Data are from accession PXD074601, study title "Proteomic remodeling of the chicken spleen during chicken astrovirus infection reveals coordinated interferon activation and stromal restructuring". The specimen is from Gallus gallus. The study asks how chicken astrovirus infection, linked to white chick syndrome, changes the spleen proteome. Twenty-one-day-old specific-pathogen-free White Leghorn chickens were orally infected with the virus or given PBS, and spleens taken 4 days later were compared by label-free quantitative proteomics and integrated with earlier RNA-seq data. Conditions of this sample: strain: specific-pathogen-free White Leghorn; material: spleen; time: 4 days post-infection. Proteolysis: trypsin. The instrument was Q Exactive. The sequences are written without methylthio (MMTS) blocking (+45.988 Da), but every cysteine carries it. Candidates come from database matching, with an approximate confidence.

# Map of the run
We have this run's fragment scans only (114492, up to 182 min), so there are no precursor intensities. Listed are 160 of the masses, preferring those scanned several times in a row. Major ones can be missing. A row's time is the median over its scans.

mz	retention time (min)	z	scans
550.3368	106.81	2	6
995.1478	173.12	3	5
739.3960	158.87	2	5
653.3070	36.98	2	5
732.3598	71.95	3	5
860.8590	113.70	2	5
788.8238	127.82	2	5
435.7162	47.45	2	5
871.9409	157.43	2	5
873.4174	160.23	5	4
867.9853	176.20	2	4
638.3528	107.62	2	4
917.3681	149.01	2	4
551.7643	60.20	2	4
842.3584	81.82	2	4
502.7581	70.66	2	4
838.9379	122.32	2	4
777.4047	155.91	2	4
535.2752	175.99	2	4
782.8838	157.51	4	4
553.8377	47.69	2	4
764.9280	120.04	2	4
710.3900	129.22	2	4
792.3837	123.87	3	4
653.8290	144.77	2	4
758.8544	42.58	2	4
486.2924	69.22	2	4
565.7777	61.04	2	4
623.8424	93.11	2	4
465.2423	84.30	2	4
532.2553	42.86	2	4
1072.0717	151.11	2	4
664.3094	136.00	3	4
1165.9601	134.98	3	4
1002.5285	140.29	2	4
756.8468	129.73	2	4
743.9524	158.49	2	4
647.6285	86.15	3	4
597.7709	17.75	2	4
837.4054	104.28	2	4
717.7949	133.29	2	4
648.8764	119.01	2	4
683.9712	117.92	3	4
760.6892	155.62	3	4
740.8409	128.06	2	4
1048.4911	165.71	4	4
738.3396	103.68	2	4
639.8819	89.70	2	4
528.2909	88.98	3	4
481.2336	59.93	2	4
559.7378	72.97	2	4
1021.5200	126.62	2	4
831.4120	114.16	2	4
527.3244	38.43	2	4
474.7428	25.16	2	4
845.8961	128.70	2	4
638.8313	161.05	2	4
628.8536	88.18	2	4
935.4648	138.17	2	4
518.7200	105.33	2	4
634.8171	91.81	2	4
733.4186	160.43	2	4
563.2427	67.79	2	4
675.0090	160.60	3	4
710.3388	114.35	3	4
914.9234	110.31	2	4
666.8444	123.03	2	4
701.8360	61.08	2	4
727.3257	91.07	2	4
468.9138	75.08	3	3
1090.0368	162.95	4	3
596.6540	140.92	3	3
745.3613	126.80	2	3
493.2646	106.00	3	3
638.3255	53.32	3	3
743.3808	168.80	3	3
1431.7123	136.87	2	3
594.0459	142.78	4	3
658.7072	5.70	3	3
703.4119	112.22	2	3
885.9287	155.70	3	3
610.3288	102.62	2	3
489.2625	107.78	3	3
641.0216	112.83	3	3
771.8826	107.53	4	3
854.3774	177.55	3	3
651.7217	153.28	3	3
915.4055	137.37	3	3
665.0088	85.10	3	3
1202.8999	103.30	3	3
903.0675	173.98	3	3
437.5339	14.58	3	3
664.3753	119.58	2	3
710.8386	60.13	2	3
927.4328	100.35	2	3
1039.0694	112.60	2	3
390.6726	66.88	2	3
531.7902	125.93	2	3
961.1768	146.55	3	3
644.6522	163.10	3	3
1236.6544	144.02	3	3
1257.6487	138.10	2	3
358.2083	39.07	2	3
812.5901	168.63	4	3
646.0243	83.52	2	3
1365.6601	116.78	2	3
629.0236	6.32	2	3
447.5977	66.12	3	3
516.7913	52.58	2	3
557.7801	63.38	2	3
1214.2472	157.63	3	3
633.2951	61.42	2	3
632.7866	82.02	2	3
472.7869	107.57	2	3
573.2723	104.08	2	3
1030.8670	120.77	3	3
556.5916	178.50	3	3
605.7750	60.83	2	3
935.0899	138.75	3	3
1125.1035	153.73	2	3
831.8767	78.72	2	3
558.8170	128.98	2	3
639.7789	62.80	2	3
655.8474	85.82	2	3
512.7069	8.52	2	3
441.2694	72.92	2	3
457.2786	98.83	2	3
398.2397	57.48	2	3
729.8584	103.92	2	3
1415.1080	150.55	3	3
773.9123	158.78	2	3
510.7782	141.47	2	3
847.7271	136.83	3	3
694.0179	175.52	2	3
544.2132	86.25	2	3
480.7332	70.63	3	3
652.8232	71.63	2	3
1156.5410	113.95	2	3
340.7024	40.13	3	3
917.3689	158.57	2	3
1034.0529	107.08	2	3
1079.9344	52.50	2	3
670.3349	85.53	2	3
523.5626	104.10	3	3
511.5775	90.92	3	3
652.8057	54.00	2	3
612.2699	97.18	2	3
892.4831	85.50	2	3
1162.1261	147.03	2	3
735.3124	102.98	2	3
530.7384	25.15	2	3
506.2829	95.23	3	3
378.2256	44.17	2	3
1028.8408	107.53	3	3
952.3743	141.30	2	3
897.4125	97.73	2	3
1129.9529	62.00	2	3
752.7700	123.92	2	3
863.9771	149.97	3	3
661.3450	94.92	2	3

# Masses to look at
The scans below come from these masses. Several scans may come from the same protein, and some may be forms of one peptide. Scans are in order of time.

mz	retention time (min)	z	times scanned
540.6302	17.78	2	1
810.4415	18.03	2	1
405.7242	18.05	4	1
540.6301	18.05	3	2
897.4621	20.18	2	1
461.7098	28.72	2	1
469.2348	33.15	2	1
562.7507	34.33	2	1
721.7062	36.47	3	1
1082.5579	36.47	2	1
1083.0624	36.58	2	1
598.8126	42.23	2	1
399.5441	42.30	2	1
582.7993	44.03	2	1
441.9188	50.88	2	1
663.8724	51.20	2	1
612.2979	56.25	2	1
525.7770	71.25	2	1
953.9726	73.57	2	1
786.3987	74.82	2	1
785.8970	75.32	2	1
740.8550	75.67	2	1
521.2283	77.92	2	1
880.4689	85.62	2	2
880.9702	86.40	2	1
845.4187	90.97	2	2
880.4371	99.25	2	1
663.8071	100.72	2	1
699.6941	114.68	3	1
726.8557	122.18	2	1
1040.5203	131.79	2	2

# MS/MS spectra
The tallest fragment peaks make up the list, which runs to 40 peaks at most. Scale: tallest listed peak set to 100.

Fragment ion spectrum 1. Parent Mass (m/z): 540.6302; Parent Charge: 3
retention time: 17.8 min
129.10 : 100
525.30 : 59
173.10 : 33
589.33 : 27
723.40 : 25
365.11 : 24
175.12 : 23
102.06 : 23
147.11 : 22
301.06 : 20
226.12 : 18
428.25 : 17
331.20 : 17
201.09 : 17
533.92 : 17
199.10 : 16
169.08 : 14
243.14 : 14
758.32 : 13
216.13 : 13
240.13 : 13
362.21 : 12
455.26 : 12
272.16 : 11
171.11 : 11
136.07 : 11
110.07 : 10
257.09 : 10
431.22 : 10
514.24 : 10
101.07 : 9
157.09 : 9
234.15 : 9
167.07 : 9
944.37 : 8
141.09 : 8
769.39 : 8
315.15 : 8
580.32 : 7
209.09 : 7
Plausible peptides: {"AENKPAASKPTPPPSK": "secure"}
Protein: Myosin light chain kinase, smooth muscle (Mylk, P11799)
Fragment matches: 129.10 y1-H2O+, 525.30 y5+, 589.33 y12++, 723.40 y7+, 102.06 imm. E, 147.11 y1+, 428.25 y4+, 331.20 y3+, 201.09 b2+, 216.13 y2-H2O+, 362.21 y7++, 455.26 internal PAASK, 234.15 y2+, 769.39 b8+, 580.32 y12-H2O++

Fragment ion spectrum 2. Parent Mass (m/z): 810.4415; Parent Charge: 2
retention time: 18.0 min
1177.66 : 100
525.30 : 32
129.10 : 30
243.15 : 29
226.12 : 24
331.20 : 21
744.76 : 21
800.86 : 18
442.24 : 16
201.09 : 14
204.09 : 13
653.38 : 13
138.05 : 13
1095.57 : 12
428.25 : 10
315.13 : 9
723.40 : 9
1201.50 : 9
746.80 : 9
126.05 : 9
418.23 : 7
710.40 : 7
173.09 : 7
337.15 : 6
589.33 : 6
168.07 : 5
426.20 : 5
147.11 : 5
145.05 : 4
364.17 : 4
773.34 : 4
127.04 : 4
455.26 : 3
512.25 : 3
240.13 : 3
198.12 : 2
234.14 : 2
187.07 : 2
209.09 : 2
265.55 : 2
The same neutral mass as scan 1, at another charge and at about the same time. The peaks in common include scan 1's b2+, y1+, y2+, y3+, y4+, y5+, y7+ and y12++.
Plausible peptides: {"AENKPAASKPTPPPSK": "secure"}
Protein: Myosin light chain kinase, smooth muscle (Mylk, P11799)
Fragment matches: 1177.66 y12+, 525.30 y5+, 129.10 y1-H2O+, 243.15 internal NK, 331.20 y3+, 201.09 b2+, 653.38 y13++, 428.25 y4+, 315.13 b3+, 723.40 y7+, 710.40 y14++, 173.09 a2+, 589.33 y12++, 426.20 b4-NH3+, 147.11 y1+, 455.26 internal PAASK, 240.13 internal PAA, 234.14 y2+

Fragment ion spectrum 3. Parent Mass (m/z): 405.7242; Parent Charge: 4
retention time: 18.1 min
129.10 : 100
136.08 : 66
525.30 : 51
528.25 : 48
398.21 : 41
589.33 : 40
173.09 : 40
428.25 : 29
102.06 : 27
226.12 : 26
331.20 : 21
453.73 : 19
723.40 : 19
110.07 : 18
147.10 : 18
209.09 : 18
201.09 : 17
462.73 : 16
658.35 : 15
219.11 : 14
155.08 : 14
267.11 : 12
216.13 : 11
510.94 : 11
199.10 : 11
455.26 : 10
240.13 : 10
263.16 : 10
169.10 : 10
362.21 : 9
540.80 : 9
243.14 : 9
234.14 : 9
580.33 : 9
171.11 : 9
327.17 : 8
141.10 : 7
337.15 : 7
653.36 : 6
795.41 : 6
Same neutral mass as scan 2, at another charge and at about the same time. Shared peaks include that scan's b2+, y2+, y3+, y4+, y5+, y7+ and y12++.
Plausible peptides: {"AENKPAASKPTPPPSK": "secure"}
Protein: Myosin light chain kinase, smooth muscle (Mylk, P11799)
Fragment matches: 129.10 y1-H2O+, 525.30 y5+, 589.33 y12++, 173.09 a2+, 428.25 y4+, 102.06 imm. E, 331.20 y3+, 723.40 y7+, 201.09 b2+, 216.13 y2-H2O+, 455.26 internal PAASK, 263.16 y5++, 362.21 y7++, 540.80 y11++, 234.14 y2+, 580.33 y12-H2O++

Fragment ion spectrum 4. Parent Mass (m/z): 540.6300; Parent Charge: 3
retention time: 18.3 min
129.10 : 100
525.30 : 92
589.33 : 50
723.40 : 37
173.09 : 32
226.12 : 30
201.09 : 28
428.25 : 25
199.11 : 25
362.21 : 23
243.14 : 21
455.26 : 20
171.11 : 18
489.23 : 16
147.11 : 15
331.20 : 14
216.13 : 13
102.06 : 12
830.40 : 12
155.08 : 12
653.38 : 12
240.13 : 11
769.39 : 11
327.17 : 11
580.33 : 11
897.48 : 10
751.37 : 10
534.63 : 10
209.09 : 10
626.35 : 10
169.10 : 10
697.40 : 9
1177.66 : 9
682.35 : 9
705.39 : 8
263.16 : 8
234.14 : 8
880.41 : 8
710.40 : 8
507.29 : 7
The same neutral mass as scan 2, at another charge and at about the same time. Recurring here: scan 2's y3+, y4+, y5+, y7+, y12+, y12++, y13++ and y14++.
Plausible peptides: {"AENKPAASKPTPPPSK": "secure"}
Protein: Myosin light chain kinase, smooth muscle (Mylk, P11799)
Fragment matches: 129.10 y1-H2O+, 525.30 y5+, 589.33 y12++, 723.40 y7+, 173.09 a2+, 201.09 b2+, 428.25 y4+, 199.11 internal PT, 362.21 y7++, 243.14 internal NK, 455.26 internal PAASK, 171.11 internal PT-CO, 147.11 y1+, 331.20 y3+, 216.13 y2-H2O+, 102.06 imm. E, 653.38 y13++, 240.13 internal PAA, 769.39 b8+, 327.17 internal PAAS, 580.33 y12-H2O++, 897.48 b9+, 751.37 b8-H2O+, 534.63 precursor-H2O+++, 626.35 y6+, 169.10 internal PA, 1177.66 y12+, 682.35 b7+, 705.39 y7-H2O+, 263.16 y5++, 710.40 y14++, 507.29 y5-H2O+

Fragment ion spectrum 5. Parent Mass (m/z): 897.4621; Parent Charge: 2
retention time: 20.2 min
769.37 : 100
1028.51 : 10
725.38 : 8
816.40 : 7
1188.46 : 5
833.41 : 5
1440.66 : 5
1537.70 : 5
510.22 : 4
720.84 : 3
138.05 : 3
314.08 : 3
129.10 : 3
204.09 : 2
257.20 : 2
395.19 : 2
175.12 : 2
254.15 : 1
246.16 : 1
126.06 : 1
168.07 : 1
Plausible peptides: {"KKPPAEN[+0.9840]GSASTPAPNAR": "favoured"}
Protein: Myosin light chain kinase, smooth muscle (Mylk, P11799), if the peptide is right
Fragment matches: 769.37 y16++, 1028.51 y11+, 833.41 y17++, 1440.66 y15+, 510.22 internal PPAEN[+0.9840], 720.84 y15++, 257.20 b2+, 395.19 internal PPAE, 175.12 y1+, 246.16 y2+

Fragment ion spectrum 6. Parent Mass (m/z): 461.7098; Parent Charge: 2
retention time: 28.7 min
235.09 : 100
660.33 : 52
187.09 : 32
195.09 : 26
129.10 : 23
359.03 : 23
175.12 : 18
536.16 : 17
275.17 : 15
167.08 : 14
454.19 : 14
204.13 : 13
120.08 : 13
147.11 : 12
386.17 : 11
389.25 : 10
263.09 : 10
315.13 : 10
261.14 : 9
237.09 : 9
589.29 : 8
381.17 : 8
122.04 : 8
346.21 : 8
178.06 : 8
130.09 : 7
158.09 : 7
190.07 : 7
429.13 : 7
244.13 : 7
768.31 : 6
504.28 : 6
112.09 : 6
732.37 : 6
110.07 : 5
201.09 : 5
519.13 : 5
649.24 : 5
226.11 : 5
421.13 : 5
Plausible peptides: {"CIAENAAGK": "secure"}
Protein: Myosin light chain kinase, smooth muscle (Mylk, P11799)
Fragment matches: 235.09 a2+, 660.33 y7+, 275.17 y3+, 204.13 y2+, 147.11 y1+, 386.17 internal AENA, 263.09 b2+, 315.13 internal AEN, 589.29 y6+, 346.21 y4+, 130.09 y1-NH3+, 201.09 internal AE

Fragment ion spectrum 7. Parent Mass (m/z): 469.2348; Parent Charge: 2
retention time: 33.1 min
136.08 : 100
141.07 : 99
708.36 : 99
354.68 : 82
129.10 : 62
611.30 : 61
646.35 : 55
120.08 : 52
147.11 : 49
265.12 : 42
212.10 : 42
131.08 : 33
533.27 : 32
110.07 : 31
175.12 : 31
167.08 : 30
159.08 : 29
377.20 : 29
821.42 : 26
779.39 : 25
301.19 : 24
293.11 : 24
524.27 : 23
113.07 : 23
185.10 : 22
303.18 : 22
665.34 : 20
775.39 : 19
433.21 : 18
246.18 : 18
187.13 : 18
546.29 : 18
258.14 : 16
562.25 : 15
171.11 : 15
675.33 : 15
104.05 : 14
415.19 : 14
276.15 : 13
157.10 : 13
Plausible peptides: {"GTAPSFTEK": "secure"}
Protein: Myosin light chain kinase, smooth muscle (Mylk, P11799)
Fragment matches: 708.36 y6+, 354.68 y6++, 129.10 y1-H2O+, 611.30 y5+, 120.08 imm. F, 212.10 b3-H2O+, 131.08 a2+, 159.08 b2+, 377.20 y3+, 779.39 y7+, 524.27 y4+, 433.21 internal PSFT, 258.14 y2-H2O+, 562.25 internal PSFTE

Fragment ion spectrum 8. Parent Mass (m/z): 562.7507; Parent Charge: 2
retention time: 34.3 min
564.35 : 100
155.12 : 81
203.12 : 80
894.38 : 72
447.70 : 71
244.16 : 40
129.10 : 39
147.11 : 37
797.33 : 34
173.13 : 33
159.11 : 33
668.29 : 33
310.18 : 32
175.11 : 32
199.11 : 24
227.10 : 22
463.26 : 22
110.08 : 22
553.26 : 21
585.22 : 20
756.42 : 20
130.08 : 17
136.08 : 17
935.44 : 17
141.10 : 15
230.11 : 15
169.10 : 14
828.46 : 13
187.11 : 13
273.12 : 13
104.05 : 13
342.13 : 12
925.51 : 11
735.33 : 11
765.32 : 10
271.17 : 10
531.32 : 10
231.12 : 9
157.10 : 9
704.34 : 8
Plausible peptides: {"VMPEDGGEYK": "secure"}
Protein: Myosin light chain kinase, smooth muscle (Mylk, P11799)
Fragment matches: 203.12 a2+, 894.38 y8+, 447.70 y8++, 797.33 y7+, 668.29 y6+, 310.18 y2+, 553.26 y5+, 585.22 internal PEDGGE, 130.08 y1-NH3+, 136.08 imm. Y, 104.05 imm. M, 342.13 internal PED, 231.12 b2+

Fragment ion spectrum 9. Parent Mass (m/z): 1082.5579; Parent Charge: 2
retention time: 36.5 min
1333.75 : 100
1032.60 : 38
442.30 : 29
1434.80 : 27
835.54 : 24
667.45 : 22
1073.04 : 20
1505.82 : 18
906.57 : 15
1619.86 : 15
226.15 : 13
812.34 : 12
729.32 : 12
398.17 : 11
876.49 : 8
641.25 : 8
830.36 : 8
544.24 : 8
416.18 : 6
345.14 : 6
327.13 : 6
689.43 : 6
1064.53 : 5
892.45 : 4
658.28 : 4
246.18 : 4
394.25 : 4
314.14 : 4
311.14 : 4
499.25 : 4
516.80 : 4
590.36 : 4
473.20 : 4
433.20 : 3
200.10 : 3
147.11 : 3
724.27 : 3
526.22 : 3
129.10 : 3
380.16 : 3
Plausible peptides: {"AGSEAQNATPNSEAPAPKPVVK as its M+1 isotope": "secure"}
Protein: Myosin light chain kinase, smooth muscle (Mylk, P11799)
Fragment matches: 1333.75 y13+, 442.30 y4+, 1434.80 y14+, 835.54 y8+, 667.45 y6+, 1073.04 precursor-H2O++, 1505.82 y15+, 906.57 y9+, 1619.86 y16+, 226.15 internal PK, 812.34 b9-H2O+, 729.32 b8+, 398.17 b5-H2O+, 641.25 b7-NH3+, 830.36 b9+, 544.24 b6+, 416.18 b5+, 345.14 b4+, 327.13 b4-H2O+, 658.28 b7+, 246.18 y2+, 394.25 internal PAPK, 314.14 internal AQN, 590.36 internal PAPKPV, 200.10 internal AQ, 147.11 y1+, 526.22 b6-H2O+, 129.10 y1-H2O+

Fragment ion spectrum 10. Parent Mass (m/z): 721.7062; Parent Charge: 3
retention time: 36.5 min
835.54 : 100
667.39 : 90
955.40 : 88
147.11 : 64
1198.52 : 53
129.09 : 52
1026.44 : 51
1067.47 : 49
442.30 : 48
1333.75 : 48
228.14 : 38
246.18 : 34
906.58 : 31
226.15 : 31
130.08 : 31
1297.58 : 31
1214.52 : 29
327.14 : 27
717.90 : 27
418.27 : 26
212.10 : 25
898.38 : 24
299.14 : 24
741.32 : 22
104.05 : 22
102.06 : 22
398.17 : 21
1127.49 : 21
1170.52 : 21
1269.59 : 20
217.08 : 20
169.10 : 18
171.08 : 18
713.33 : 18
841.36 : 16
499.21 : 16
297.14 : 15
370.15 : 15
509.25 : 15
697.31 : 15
Plausible peptides: {"AGSEAQNATPNSEAPAPKPVVK": "probable"}
Protein: Myosin light chain kinase, smooth muscle (Mylk, P11799)
Fragment matches: 835.54 y8+, 147.11 y1+, 442.30 y4+, 1333.75 y13+, 246.18 y2+, 906.58 y9+, 130.08 y1-NH3+, 717.90 y14++, 418.27 y8++, 102.06 imm. E, 398.17 b5-H2O+, 499.21 internal PNSEA

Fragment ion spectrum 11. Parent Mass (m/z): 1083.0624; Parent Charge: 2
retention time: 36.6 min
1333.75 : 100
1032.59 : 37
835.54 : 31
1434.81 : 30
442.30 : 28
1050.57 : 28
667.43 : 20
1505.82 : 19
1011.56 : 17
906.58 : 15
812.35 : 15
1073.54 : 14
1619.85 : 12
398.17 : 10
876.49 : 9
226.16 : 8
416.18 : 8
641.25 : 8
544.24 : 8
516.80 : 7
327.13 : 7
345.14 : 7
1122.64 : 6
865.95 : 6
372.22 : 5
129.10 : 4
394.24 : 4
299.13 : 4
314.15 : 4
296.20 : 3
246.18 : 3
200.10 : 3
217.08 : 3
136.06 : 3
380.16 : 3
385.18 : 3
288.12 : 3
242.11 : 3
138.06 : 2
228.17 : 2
Plausible peptides: {"AGSEAQNATPNSEAPAPKPVVK as its M+2 isotope": "secure"}
Protein: Myosin light chain kinase, smooth muscle (Mylk, P11799)
Fragment matches: 1333.75 y13+, 835.54 y8+, 1434.81 y14+, 442.30 y4+, 1505.82 y15+, 906.58 y9+, 812.35 b9-H2O+, 1073.54 precursor-NH3++, 398.17 b5-H2O+, 226.16 internal PK, 416.18 b5+, 641.25 b7-NH3+, 544.24 b6+, 327.13 b4-H2O+, 345.14 b4+, 1122.64 y11+, 865.95 y17-NH3++, 129.10 y1-H2O+, 394.24 internal PAPK, 299.13 internal PNS, 314.15 internal AQN, 246.18 y2+, 200.10 internal AQ, 217.08 internal SE, 385.18 internal AQNA, 288.12 internal SEA, 228.17 y2-H2O+

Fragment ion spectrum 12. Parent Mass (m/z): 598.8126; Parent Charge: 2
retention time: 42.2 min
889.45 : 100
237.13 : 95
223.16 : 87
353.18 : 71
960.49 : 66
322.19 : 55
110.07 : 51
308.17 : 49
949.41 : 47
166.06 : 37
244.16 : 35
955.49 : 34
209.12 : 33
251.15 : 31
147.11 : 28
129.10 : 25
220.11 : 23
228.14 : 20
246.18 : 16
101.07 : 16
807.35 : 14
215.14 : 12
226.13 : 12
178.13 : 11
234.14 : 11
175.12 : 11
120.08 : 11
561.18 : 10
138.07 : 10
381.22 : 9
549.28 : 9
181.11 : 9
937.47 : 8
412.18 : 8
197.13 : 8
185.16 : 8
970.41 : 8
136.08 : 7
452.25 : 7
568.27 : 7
Plausible peptides: {"VHAPQQVDFR": "secure"}
Protein: Myosin light chain kinase, smooth muscle (Mylk, P11799)
Fragment matches: 889.45 y7+, 237.13 b2+, 960.49 y8+, 322.19 y2+, 110.07 imm. H, 308.17 b3+, 175.12 y1+, 120.08 imm. F, 549.28 y9++, 568.27 internal PQQVD

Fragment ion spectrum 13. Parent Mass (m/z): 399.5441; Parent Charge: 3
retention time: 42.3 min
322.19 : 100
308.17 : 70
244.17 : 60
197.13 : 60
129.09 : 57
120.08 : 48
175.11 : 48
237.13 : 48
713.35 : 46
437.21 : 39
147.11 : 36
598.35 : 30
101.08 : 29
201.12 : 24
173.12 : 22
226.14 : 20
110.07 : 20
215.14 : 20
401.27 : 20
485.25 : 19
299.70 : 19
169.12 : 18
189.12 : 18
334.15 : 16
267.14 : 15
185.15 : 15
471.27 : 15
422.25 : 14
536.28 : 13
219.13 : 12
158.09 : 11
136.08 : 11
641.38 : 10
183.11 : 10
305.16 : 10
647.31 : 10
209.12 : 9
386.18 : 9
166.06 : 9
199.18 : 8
The same neutral mass as scan 12, in a different charge state and at about the same time. Recurring here: that scan's b2+, b3+ and y2+.
Plausible peptides: {"VHAPQQVDFR": "secure"}
Protein: Myosin light chain kinase, smooth muscle (Mylk, P11799)
Fragment matches: 322.19 y2+, 308.17 b3+, 120.08 imm. F, 237.13 b2+, 437.21 y3+, 110.07 imm. H, 267.14 b5++, 536.28 y4+, 158.09 y1-NH3+, 305.16 y2-NH3+, 647.31 y5-NH3+

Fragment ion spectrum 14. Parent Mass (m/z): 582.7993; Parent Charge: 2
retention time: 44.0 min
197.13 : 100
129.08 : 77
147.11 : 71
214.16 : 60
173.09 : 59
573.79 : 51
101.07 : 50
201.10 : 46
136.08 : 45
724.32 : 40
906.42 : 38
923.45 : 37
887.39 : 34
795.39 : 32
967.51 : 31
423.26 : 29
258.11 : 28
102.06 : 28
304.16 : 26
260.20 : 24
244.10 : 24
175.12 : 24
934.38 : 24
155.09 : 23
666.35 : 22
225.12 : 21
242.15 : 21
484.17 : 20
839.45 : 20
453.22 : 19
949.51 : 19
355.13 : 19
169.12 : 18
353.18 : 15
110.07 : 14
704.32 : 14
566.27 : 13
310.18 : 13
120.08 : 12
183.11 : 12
Plausible peptides: {"QIQENEYIK": "secure"}
Protein: Myosin light chain kinase, smooth muscle (Mylk, P11799)
Fragment matches: 147.11 y1+, 214.16 a2+, 573.79 precursor-H2O++, 101.07 a1+, 136.08 imm. Y, 724.32 b6-H2O+, 906.42 y7-NH3+, 923.45 y7+, 887.39 b7-H2O+, 795.39 y6+, 423.26 y3+, 102.06 imm. E, 260.20 y2+, 666.35 y5+, 225.12 b2-NH3+, 242.15 b2+, 453.22 y7-H2O++, 353.18 b3-NH3+

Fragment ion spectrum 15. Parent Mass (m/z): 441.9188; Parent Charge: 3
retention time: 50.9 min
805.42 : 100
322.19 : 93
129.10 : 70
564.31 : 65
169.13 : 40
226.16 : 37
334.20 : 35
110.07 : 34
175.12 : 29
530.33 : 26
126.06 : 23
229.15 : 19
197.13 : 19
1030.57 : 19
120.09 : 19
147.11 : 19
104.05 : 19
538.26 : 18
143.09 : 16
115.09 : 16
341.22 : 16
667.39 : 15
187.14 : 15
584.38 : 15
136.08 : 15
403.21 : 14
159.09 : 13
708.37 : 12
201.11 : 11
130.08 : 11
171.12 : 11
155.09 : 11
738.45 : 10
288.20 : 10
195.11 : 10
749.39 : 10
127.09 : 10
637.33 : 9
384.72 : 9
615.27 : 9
Plausible peptides: {"VPPPKPAVTDFR": "secure"}
Protein: Myosin light chain kinase, smooth muscle (Mylk, P11799)
Fragment matches: 805.42 y7+, 322.19 y2+, 564.31 y10++, 175.12 y1+, 197.13 b2+, 1030.57 y9+, 538.26 y4+, 403.21 y7++, 708.37 y6+, 637.33 y5+

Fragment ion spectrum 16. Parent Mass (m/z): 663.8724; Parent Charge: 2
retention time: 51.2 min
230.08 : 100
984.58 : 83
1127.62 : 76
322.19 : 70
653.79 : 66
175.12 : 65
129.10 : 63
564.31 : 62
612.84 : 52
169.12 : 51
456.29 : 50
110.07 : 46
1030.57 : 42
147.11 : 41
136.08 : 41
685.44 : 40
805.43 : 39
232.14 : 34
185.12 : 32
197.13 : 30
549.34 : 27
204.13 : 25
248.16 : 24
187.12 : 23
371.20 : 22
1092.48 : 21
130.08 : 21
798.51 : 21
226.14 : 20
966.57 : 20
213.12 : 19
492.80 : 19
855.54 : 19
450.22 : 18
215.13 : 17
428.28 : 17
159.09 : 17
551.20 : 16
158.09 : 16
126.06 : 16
Plausible peptides: {"VPPPKPAVTDFR as its M+3 isotope": "probable"}
Protein: Myosin light chain kinase, smooth muscle (Mylk, P11799)
Fragment matches: 1127.62 y10+, 322.19 y2+, 175.12 y1+, 564.31 y10++, 612.84 y11++, 1030.57 y9+, 805.43 y7+, 197.13 b2+, 158.09 y1-NH3+

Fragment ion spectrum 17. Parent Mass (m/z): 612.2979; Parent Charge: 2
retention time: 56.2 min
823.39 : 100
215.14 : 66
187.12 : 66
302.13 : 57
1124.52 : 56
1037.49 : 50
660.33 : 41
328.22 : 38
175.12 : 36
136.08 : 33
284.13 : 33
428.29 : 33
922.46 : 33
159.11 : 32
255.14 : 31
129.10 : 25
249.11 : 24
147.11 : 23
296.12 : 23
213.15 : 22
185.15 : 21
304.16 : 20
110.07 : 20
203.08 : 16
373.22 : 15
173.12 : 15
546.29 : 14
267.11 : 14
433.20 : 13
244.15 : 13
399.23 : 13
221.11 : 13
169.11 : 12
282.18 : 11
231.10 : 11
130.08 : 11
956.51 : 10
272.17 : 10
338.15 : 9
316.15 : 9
Plausible peptides: {"VSDVYNIEER": "secure"}
Protein: Myosin light chain kinase, smooth muscle (Mylk, P11799)
Fragment matches: 823.39 y6+, 302.13 b3+, 1124.52 y9+, 1037.49 y8+, 660.33 y5+, 175.12 y1+, 136.08 imm. Y, 922.46 y7+, 304.16 y2+, 546.29 y4+, 433.20 y3+

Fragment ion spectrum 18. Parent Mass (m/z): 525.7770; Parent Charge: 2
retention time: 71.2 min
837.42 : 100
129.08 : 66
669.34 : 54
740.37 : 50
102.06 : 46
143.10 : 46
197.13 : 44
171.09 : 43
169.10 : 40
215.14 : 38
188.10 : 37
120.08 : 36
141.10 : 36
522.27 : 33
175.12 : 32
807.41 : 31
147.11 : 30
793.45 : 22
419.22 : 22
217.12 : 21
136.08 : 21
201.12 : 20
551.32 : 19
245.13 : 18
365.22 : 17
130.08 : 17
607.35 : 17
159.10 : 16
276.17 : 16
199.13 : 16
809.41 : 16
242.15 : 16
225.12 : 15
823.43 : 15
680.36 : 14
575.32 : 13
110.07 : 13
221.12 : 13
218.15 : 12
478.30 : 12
Plausible peptides: {"AGESVELFAK": "probable"}
Protein: Myosin light chain kinase, smooth muscle (Mylk, P11799)
Fragment matches: 102.06 imm. E, 120.08 imm. F, 147.11 y1+, 793.45 y7+, 201.12 y2-NH3+, 365.22 y3+, 607.35 y5+, 218.15 y2+, 478.30 y4+

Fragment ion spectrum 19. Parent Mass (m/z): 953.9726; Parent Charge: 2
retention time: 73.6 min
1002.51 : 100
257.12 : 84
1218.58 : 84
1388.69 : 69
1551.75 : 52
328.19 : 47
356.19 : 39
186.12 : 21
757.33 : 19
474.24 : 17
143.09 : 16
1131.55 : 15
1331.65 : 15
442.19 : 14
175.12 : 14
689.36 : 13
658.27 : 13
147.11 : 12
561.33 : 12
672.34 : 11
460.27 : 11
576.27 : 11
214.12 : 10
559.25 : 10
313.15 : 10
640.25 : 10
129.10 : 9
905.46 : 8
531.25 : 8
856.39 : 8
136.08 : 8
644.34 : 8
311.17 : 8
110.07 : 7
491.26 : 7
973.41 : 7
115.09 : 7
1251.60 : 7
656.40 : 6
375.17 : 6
Plausible peptides: {"AANVYGISEPSQESEVVK": "secure"}
Protein: Myosin light chain kinase, smooth muscle (Mylk, P11799)
Fragment matches: 1002.51 y9+, 257.12 b3+, 1218.58 y11+, 1388.69 y13+, 1551.75 y14+, 356.19 b4+, 1131.55 y10+, 1331.65 y12+, 442.19 internal EPSQ, 689.36 b7+, 658.27 internal PSQESE, 147.11 y1+, 561.33 y5+, 672.34 b7-NH3+, 576.27 b6+, 559.25 b6-NH3+, 313.15 internal PSQ, 129.10 y1-H2O+, 905.46 y8+, 136.08 imm. Y, 115.09 a2+

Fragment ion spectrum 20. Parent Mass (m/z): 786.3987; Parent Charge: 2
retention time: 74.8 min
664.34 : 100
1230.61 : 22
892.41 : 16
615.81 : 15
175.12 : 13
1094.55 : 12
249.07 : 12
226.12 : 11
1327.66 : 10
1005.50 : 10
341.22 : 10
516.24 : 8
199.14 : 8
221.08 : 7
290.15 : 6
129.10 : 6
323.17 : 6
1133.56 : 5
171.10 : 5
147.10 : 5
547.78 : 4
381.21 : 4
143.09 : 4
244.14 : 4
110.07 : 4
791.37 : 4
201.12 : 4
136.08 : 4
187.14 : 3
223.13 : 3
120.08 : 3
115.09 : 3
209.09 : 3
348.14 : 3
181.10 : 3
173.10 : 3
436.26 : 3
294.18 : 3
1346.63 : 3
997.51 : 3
Plausible peptides: {"AATPPQITQFPEDR as its M+1 isotope": "secure"}
Protein: Myosin light chain kinase, smooth muscle (Mylk, P11799)
Fragment matches: 664.34 y11++, 1230.61 y10+, 892.41 y7+, 615.81 y10++, 175.12 y1+, 1327.66 y11+, 1005.50 y8+, 516.24 y4+, 290.15 y2+, 323.17 b4-H2O+, 1133.56 y9+, 791.37 y6+, 120.08 imm. F, 115.09 a2+, 436.26 internal PPQI

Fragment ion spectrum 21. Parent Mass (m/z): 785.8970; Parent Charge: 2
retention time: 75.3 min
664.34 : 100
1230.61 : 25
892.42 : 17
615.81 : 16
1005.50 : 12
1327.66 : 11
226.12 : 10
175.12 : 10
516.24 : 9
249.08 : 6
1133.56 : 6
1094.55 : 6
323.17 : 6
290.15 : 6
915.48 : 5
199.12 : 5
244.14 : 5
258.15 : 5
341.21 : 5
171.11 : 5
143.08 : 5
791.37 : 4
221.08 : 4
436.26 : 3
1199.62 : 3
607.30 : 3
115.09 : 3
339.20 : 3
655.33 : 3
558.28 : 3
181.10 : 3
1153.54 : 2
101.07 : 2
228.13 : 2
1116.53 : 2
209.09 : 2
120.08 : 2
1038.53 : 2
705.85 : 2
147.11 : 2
Plausible peptides: {"AATPPQITQFPEDR": "secure"}
Protein: Myosin light chain kinase, smooth muscle (Mylk, P11799)
Fragment matches: 664.34 y11++, 1230.61 y10+, 892.42 y7+, 615.81 y10++, 1005.50 y8+, 1327.66 y11+, 226.12 b3-H2O+, 175.12 y1+, 516.24 y4+, 1133.56 y9+, 323.17 b4-H2O+, 290.15 y2+, 143.08 b2+, 791.37 y6+, 436.26 internal PPQI, 607.30 y10-NH3++, 115.09 a2+, 655.33 y11-H2O++, 558.28 y9-H2O++, 101.07 imm. Q, 1116.53 y9-NH3+, 120.08 imm. F, 1038.53 b10-NH3+, 705.85 y12-H2O++

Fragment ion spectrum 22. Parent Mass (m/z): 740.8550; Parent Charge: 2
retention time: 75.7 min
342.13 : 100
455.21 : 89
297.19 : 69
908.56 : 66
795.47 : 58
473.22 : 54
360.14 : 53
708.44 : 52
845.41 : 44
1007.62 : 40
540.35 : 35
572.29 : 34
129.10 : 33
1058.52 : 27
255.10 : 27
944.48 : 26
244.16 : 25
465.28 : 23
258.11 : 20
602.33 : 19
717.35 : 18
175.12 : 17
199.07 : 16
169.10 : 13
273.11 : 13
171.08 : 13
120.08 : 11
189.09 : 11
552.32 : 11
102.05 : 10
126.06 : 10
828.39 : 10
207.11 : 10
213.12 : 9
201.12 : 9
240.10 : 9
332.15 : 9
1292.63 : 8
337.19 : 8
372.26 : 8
Plausible peptides: {"STSFNVQDLQADR": "secure"}
Protein: Myosin light chain kinase, smooth muscle (Mylk, P11799)
Fragment matches: 845.41 y7+, 1058.52 y9+, 944.48 y8+, 258.11 b3-H2O+, 602.33 y5+, 717.35 y6+, 175.12 y1+, 171.08 b2-H2O+, 120.08 imm. F, 189.09 b2+, 828.39 y7-NH3+, 1292.63 y11+

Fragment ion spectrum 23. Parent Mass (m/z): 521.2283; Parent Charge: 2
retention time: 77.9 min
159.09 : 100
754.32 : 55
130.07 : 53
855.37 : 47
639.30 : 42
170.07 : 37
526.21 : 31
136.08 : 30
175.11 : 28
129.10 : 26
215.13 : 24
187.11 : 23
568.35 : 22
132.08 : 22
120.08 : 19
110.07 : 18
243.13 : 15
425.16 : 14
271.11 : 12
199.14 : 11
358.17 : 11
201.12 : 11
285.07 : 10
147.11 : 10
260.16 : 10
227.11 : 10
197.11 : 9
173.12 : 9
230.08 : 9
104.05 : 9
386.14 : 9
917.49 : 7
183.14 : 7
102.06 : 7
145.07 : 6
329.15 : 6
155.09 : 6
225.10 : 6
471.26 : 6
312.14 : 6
Plausible peptides: {"WTDLTTCR": "secure"}
Protein: Myosin light chain kinase, smooth muscle (Mylk, P11799)
Fragment matches: 159.09 imm. W, 754.32 y6+, 855.37 y7+, 639.30 y5+, 526.21 y4+, 425.16 y3+

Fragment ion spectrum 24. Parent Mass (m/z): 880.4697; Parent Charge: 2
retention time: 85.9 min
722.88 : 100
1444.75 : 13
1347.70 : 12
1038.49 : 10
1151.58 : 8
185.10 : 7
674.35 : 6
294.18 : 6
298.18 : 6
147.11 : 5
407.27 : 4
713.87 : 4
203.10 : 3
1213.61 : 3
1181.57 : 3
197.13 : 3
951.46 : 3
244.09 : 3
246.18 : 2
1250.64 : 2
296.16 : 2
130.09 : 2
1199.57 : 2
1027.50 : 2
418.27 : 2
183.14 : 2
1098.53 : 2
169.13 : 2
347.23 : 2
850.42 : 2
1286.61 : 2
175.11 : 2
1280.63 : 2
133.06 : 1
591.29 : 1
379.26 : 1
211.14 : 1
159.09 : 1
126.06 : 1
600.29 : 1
Plausible peptides: {"TTLPPVLSTESSEATVK": "secure"}
Protein: Myosin light chain kinase, smooth muscle (Mylk, P11799)
Fragment matches: 722.88 y14++, 1444.75 y14+, 1347.70 y13+, 1038.49 y10+, 1151.58 y11+, 674.35 y13++, 294.18 internal PPV, 298.18 b3-H2O+, 147.11 y1+, 407.27 internal LPPV, 713.87 y14-H2O++, 203.10 b2+, 197.13 internal PV, 951.46 y9+, 246.18 y2+, 1250.64 y12+, 130.09 y1-NH3+, 418.27 y4+, 169.13 internal PV-CO, 347.23 y3+, 850.42 y8+, 175.11 a2+, 211.14 internal LP

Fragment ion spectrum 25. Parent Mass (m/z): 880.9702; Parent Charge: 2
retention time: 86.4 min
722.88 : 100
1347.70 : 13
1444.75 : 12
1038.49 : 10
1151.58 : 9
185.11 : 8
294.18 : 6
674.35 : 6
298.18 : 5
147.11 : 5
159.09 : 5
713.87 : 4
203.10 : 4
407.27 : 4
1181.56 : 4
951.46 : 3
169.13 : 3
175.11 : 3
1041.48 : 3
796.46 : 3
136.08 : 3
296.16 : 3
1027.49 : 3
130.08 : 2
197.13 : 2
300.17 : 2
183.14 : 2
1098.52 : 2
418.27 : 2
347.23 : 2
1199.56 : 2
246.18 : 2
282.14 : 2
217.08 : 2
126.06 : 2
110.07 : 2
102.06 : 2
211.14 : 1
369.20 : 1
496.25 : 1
Plausible peptides: {"TTLPPVLSTESSEATVK as its M+1 isotope": "secure"}
Protein: Myosin light chain kinase, smooth muscle (Mylk, P11799)
Fragment matches: 722.88 y14++, 1347.70 y13+, 1444.75 y14+, 1038.49 y10+, 1151.58 y11+, 674.35 y13++, 298.18 b3-H2O+, 147.11 y1+, 713.87 y14-H2O++, 203.10 b2+, 407.27 internal LPPV, 951.46 y9+, 130.08 y1-NH3+, 197.13 internal PV, 418.27 y4+, 347.23 y3+, 246.18 y2+, 217.08 internal ES, 102.06 imm. E, 211.14 internal LP

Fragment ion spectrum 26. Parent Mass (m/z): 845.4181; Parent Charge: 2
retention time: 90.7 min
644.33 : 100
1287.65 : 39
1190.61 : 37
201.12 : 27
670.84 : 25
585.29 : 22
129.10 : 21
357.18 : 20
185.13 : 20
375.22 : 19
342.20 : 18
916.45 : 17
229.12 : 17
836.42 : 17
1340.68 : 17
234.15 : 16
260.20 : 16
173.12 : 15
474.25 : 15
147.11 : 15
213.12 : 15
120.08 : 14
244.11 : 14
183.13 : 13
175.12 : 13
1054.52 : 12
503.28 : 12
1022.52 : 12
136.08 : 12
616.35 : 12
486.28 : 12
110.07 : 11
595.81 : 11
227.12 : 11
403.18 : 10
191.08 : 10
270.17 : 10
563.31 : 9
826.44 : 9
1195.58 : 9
Plausible peptides: {"ISSDPPASVSWTLDSK": "probable"}
Protein: Myosin light chain kinase, smooth muscle (Mylk, P11799)
Fragment matches: 644.33 y12++, 1287.65 y12+, 1190.61 y11+, 129.10 y1-H2O+, 836.42 y7+, 234.15 y2+, 147.11 y1+, 1022.52 y9+, 595.81 y11++, 403.18 b4+, 563.31 y5+

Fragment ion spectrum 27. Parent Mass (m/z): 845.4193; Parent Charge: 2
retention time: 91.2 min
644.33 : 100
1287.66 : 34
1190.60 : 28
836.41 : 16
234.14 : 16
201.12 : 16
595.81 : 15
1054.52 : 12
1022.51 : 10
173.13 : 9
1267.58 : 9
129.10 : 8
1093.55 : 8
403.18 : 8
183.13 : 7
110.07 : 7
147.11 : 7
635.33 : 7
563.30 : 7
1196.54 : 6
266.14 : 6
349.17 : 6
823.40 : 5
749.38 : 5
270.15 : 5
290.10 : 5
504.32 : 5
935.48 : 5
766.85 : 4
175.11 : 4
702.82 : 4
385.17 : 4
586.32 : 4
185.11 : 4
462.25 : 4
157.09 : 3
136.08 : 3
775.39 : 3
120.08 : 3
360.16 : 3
Same precursor as scan 26. Shared peaks include scan 26's y2+, y5+, y7+, y9+, y11+, y11++, y12+ and y12++.
Plausible peptides: {"ISSDPPASVSWTLDSK": "secure"}
Protein: Myosin light chain kinase, smooth muscle (Mylk, P11799)
Fragment matches: 644.33 y12++, 1287.66 y12+, 1190.60 y11+, 836.41 y7+, 234.14 y2+, 201.12 b2+, 595.81 y11++, 1022.51 y9+, 173.13 a2+, 1093.55 y10+, 403.18 b4+, 635.33 y12-H2O++, 563.30 y5+, 349.17 y3+, 749.38 y6+, 290.10 internal SSD, 935.48 y8+, 385.17 b4-H2O+, 462.25 y4+

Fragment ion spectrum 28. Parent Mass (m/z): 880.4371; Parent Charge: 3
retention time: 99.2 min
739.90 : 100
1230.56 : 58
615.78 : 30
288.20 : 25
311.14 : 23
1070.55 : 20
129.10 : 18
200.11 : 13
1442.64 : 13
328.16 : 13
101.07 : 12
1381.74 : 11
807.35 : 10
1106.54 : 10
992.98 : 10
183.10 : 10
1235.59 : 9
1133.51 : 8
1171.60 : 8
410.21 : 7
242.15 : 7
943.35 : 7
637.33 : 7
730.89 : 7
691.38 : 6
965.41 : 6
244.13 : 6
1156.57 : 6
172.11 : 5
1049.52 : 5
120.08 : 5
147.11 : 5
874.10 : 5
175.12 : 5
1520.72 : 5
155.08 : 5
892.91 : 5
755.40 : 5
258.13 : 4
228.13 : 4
Plausible peptides: {"QAQVNLTVVDKPDPPAGTPCASDIR as its M+1 isotope": "secure"}
Protein: Myosin light chain kinase, smooth muscle (Mylk, P11799)
Fragment matches: 1230.56 y12+, 615.78 y12++, 288.20 y2+, 311.14 b3-NH3+, 1442.64 y14+, 328.16 b3+, 101.07 a1+, 807.35 y7+, 1106.54 y21++, 992.98 y19++, 1133.51 y11+, 637.33 b6-NH3+, 965.41 y9+, 244.13 internal DK, 172.11 a2+, 1049.52 y20++, 874.10 precursor-H2O+++, 175.12 y1+, 892.91 y17++, 755.40 b7+, 228.13 internal QV

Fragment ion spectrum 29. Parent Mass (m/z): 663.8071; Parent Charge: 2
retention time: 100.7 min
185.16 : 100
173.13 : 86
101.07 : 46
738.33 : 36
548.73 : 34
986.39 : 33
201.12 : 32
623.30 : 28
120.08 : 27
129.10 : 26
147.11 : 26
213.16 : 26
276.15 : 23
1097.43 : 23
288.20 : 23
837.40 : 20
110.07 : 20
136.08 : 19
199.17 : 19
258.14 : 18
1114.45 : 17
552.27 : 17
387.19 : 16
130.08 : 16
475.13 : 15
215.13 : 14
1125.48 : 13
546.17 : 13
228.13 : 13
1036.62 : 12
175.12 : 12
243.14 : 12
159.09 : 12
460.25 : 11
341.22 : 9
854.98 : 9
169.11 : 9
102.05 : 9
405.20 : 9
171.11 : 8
Plausible peptides: {"LVQCVDAFEEK": "secure"}
Protein: Myosin light chain kinase, smooth muscle (Mylk, P11799)
Fragment matches: 101.07 imm. Q, 738.33 y6+, 548.73 y9-H2O++, 986.39 y8+, 623.30 y5+, 120.08 imm. F, 147.11 y1+, 213.16 b2+, 276.15 y2+, 1097.43 y9-NH3+, 837.40 y7+, 258.14 y2-H2O+, 1114.45 y9+, 552.27 y4+, 387.19 y3-H2O+, 341.22 b3+, 405.20 y3+

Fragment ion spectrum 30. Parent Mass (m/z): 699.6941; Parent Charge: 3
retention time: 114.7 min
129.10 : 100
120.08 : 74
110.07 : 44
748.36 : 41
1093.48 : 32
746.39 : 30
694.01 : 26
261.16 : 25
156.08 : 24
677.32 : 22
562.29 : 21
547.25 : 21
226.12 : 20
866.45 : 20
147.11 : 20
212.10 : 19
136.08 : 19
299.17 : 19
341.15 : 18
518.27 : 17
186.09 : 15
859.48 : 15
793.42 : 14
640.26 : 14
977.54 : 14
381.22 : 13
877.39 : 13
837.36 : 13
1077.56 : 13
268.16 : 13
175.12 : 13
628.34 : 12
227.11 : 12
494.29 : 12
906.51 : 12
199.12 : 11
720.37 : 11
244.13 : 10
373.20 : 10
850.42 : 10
Plausible peptides: {"QGIVHLDLKPENIMCVNK": "probable"}
Protein: Myosin light chain kinase, smooth muscle (Mylk, P11799)
Fragment matches: 129.10 y1-H2O+, 110.07 imm. H, 1093.48 y9+, 746.39 b7-NH3+, 694.01 precursor-NH3+++, 261.16 y2+, 547.25 y9++, 147.11 y1+, 299.17 b3+, 341.15 internal PEN, 518.27 b5-NH3+, 640.26 y5+, 494.29 b9-NH3++, 244.13 y2-NH3+, 850.42 y14++

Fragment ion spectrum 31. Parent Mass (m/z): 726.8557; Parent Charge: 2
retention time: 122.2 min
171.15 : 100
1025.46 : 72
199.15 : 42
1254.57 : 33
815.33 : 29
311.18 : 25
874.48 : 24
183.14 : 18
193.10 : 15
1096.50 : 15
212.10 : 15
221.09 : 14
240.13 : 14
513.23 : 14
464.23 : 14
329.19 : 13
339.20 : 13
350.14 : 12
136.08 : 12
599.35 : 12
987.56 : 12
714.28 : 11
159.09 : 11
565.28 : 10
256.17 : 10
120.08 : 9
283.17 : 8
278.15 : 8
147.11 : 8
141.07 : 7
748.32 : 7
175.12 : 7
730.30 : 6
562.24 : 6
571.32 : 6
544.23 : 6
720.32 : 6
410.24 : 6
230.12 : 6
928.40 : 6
Plausible peptides: {"VVGTAPITCTWMK": "secure"}
Protein: Myosin light chain kinase, smooth muscle (Mylk, P11799)
Fragment matches: 171.15 a2+, 1025.46 y8+, 199.15 b2+, 1254.57 y11+, 815.33 y6+, 1096.50 y9+, 513.23 y8++, 464.23 y3+, 714.28 y5+, 565.28 y4+, 256.17 b3+, 278.15 y2+, 147.11 y1+, 748.32 internal PITCTW, 562.24 internal PITCT, 410.24 b5-H2O+, 928.40 y7+
Likely also present: GYELLFQPEVVR [z=2] - 175.12 y1+, 221.09 b2+, 350.14 b3+, 599.35 y5+, 874.48 y7+, 987.56 y8+

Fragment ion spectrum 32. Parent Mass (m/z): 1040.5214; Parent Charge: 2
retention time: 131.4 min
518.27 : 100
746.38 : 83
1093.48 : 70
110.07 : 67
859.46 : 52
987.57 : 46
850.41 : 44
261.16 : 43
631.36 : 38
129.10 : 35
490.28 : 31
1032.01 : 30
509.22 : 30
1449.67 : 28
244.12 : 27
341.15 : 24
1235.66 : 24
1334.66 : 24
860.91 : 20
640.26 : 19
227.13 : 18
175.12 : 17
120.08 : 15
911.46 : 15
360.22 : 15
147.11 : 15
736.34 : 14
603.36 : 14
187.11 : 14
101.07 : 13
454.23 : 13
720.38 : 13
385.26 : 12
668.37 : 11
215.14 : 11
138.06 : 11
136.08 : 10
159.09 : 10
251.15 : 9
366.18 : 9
Compared with scan 30, this peptide measures about 17.03 Da lighter. Recurring here: that scan's y1+, y2+, y5+, y9+ and y14++.
Plausible peptides: {"[-17.0265]-QGIVHLDLKPENIMCVNK": "secure"}
Protein: Myosin light chain kinase, smooth muscle (Mylk, P11799)
Fragment matches: 518.27 b5+, 746.38 b7+, 1093.48 y9+, 110.07 imm. H, 859.46 b8+, 987.57 b9+, 850.41 y14++, 261.16 y2+, 631.36 b6+, 129.10 y1-H2O+, 490.28 a5+, 1032.01 precursor-NH3++, 509.22 y4+, 1449.67 y12+, 341.15 internal PEN, 1334.66 y11+, 860.91 b15++, 640.26 y5+, 360.22 y3+, 147.11 y1+, 603.36 a6+, 101.07 imm. Q, 454.23 internal PENI, 251.15 internal HL, 366.18 internal HLD

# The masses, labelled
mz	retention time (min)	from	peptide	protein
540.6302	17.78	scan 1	AENKPAASKPTPPPSK	Mylk
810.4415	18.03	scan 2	AENKPAASKPTPPPSK	Mylk
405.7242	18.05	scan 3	AENKPAASKPTPPPSK	Mylk
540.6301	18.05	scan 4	AENKPAASKPTPPPSK	Mylk
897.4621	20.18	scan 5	KKPPAEN[+0.9840]GSASTPAPNAR (uncertain)	Mylk, if the peptide is right
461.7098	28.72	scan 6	CIAENAAGK	Mylk
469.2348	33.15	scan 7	GTAPSFTEK	Mylk
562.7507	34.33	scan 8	VMPEDGGEYK	Mylk
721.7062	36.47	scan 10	AGSEAQNATPNSEAPAPKPVVK	Mylk
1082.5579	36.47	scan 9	AGSEAQNATPNSEAPAPKPVVK as its M+1 isotope	Mylk
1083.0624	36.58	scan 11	AGSEAQNATPNSEAPAPKPVVK as its M+2 isotope	Mylk
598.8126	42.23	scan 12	VHAPQQVDFR	Mylk
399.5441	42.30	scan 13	VHAPQQVDFR	Mylk
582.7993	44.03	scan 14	QIQENEYIK	Mylk
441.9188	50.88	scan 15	VPPPKPAVTDFR	Mylk
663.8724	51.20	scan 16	VPPPKPAVTDFR as its M+3 isotope	Mylk
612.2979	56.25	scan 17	VSDVYNIEER	Mylk
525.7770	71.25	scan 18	AGESVELFAK	Mylk
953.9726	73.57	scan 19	AANVYGISEPSQESEVVK	Mylk
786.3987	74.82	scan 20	AATPPQITQFPEDR as its M+1 isotope	Mylk
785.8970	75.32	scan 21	AATPPQITQFPEDR	Mylk
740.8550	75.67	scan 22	STSFNVQDLQADR	Mylk
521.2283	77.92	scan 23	WTDLTTCR	Mylk
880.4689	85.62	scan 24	TTLPPVLSTESSEATVK	Mylk
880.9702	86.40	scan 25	TTLPPVLSTESSEATVK as its M+1 isotope	Mylk
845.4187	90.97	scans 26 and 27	ISSDPPASVSWTLDSK	Mylk
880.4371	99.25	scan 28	QAQVNLTVVDKPDPPAGTPCASDIR as its M+1 isotope	Mylk
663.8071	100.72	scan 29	LVQCVDAFEEK	Mylk
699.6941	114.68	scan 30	QGIVHLDLKPENIMCVNK	Mylk
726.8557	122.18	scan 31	VVGTAPITCTWMK	Mylk
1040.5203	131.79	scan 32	[-17.0265]-QGIVHLDLKPENIMCVNK	Mylk

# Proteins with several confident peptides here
- Scans 1, 2, 3, 4, 6, 7, 8, 9, 10, 11, 12, 13, 14, 15, 16, 17, 18, 19, 20, 21, 22, 23, 24, 25, 26, 27, 28, 29, 30, 31 and 32: 20 peptides of Myosin light chain kinase, smooth muscle (Mylk, P11799). These scans cover residues 957-966, 983-994, 1019-1040, 1065-1089, 1107-1122, 1146-1164, 1194-1210, 1221-1234, 1238-1260, 1264-1272, 1307-1331, 1365-1385, 1393-1410, 1449-1458, 1510-1520 and 1568-1585 of its 1906 residues. Scan 5 may belong here too.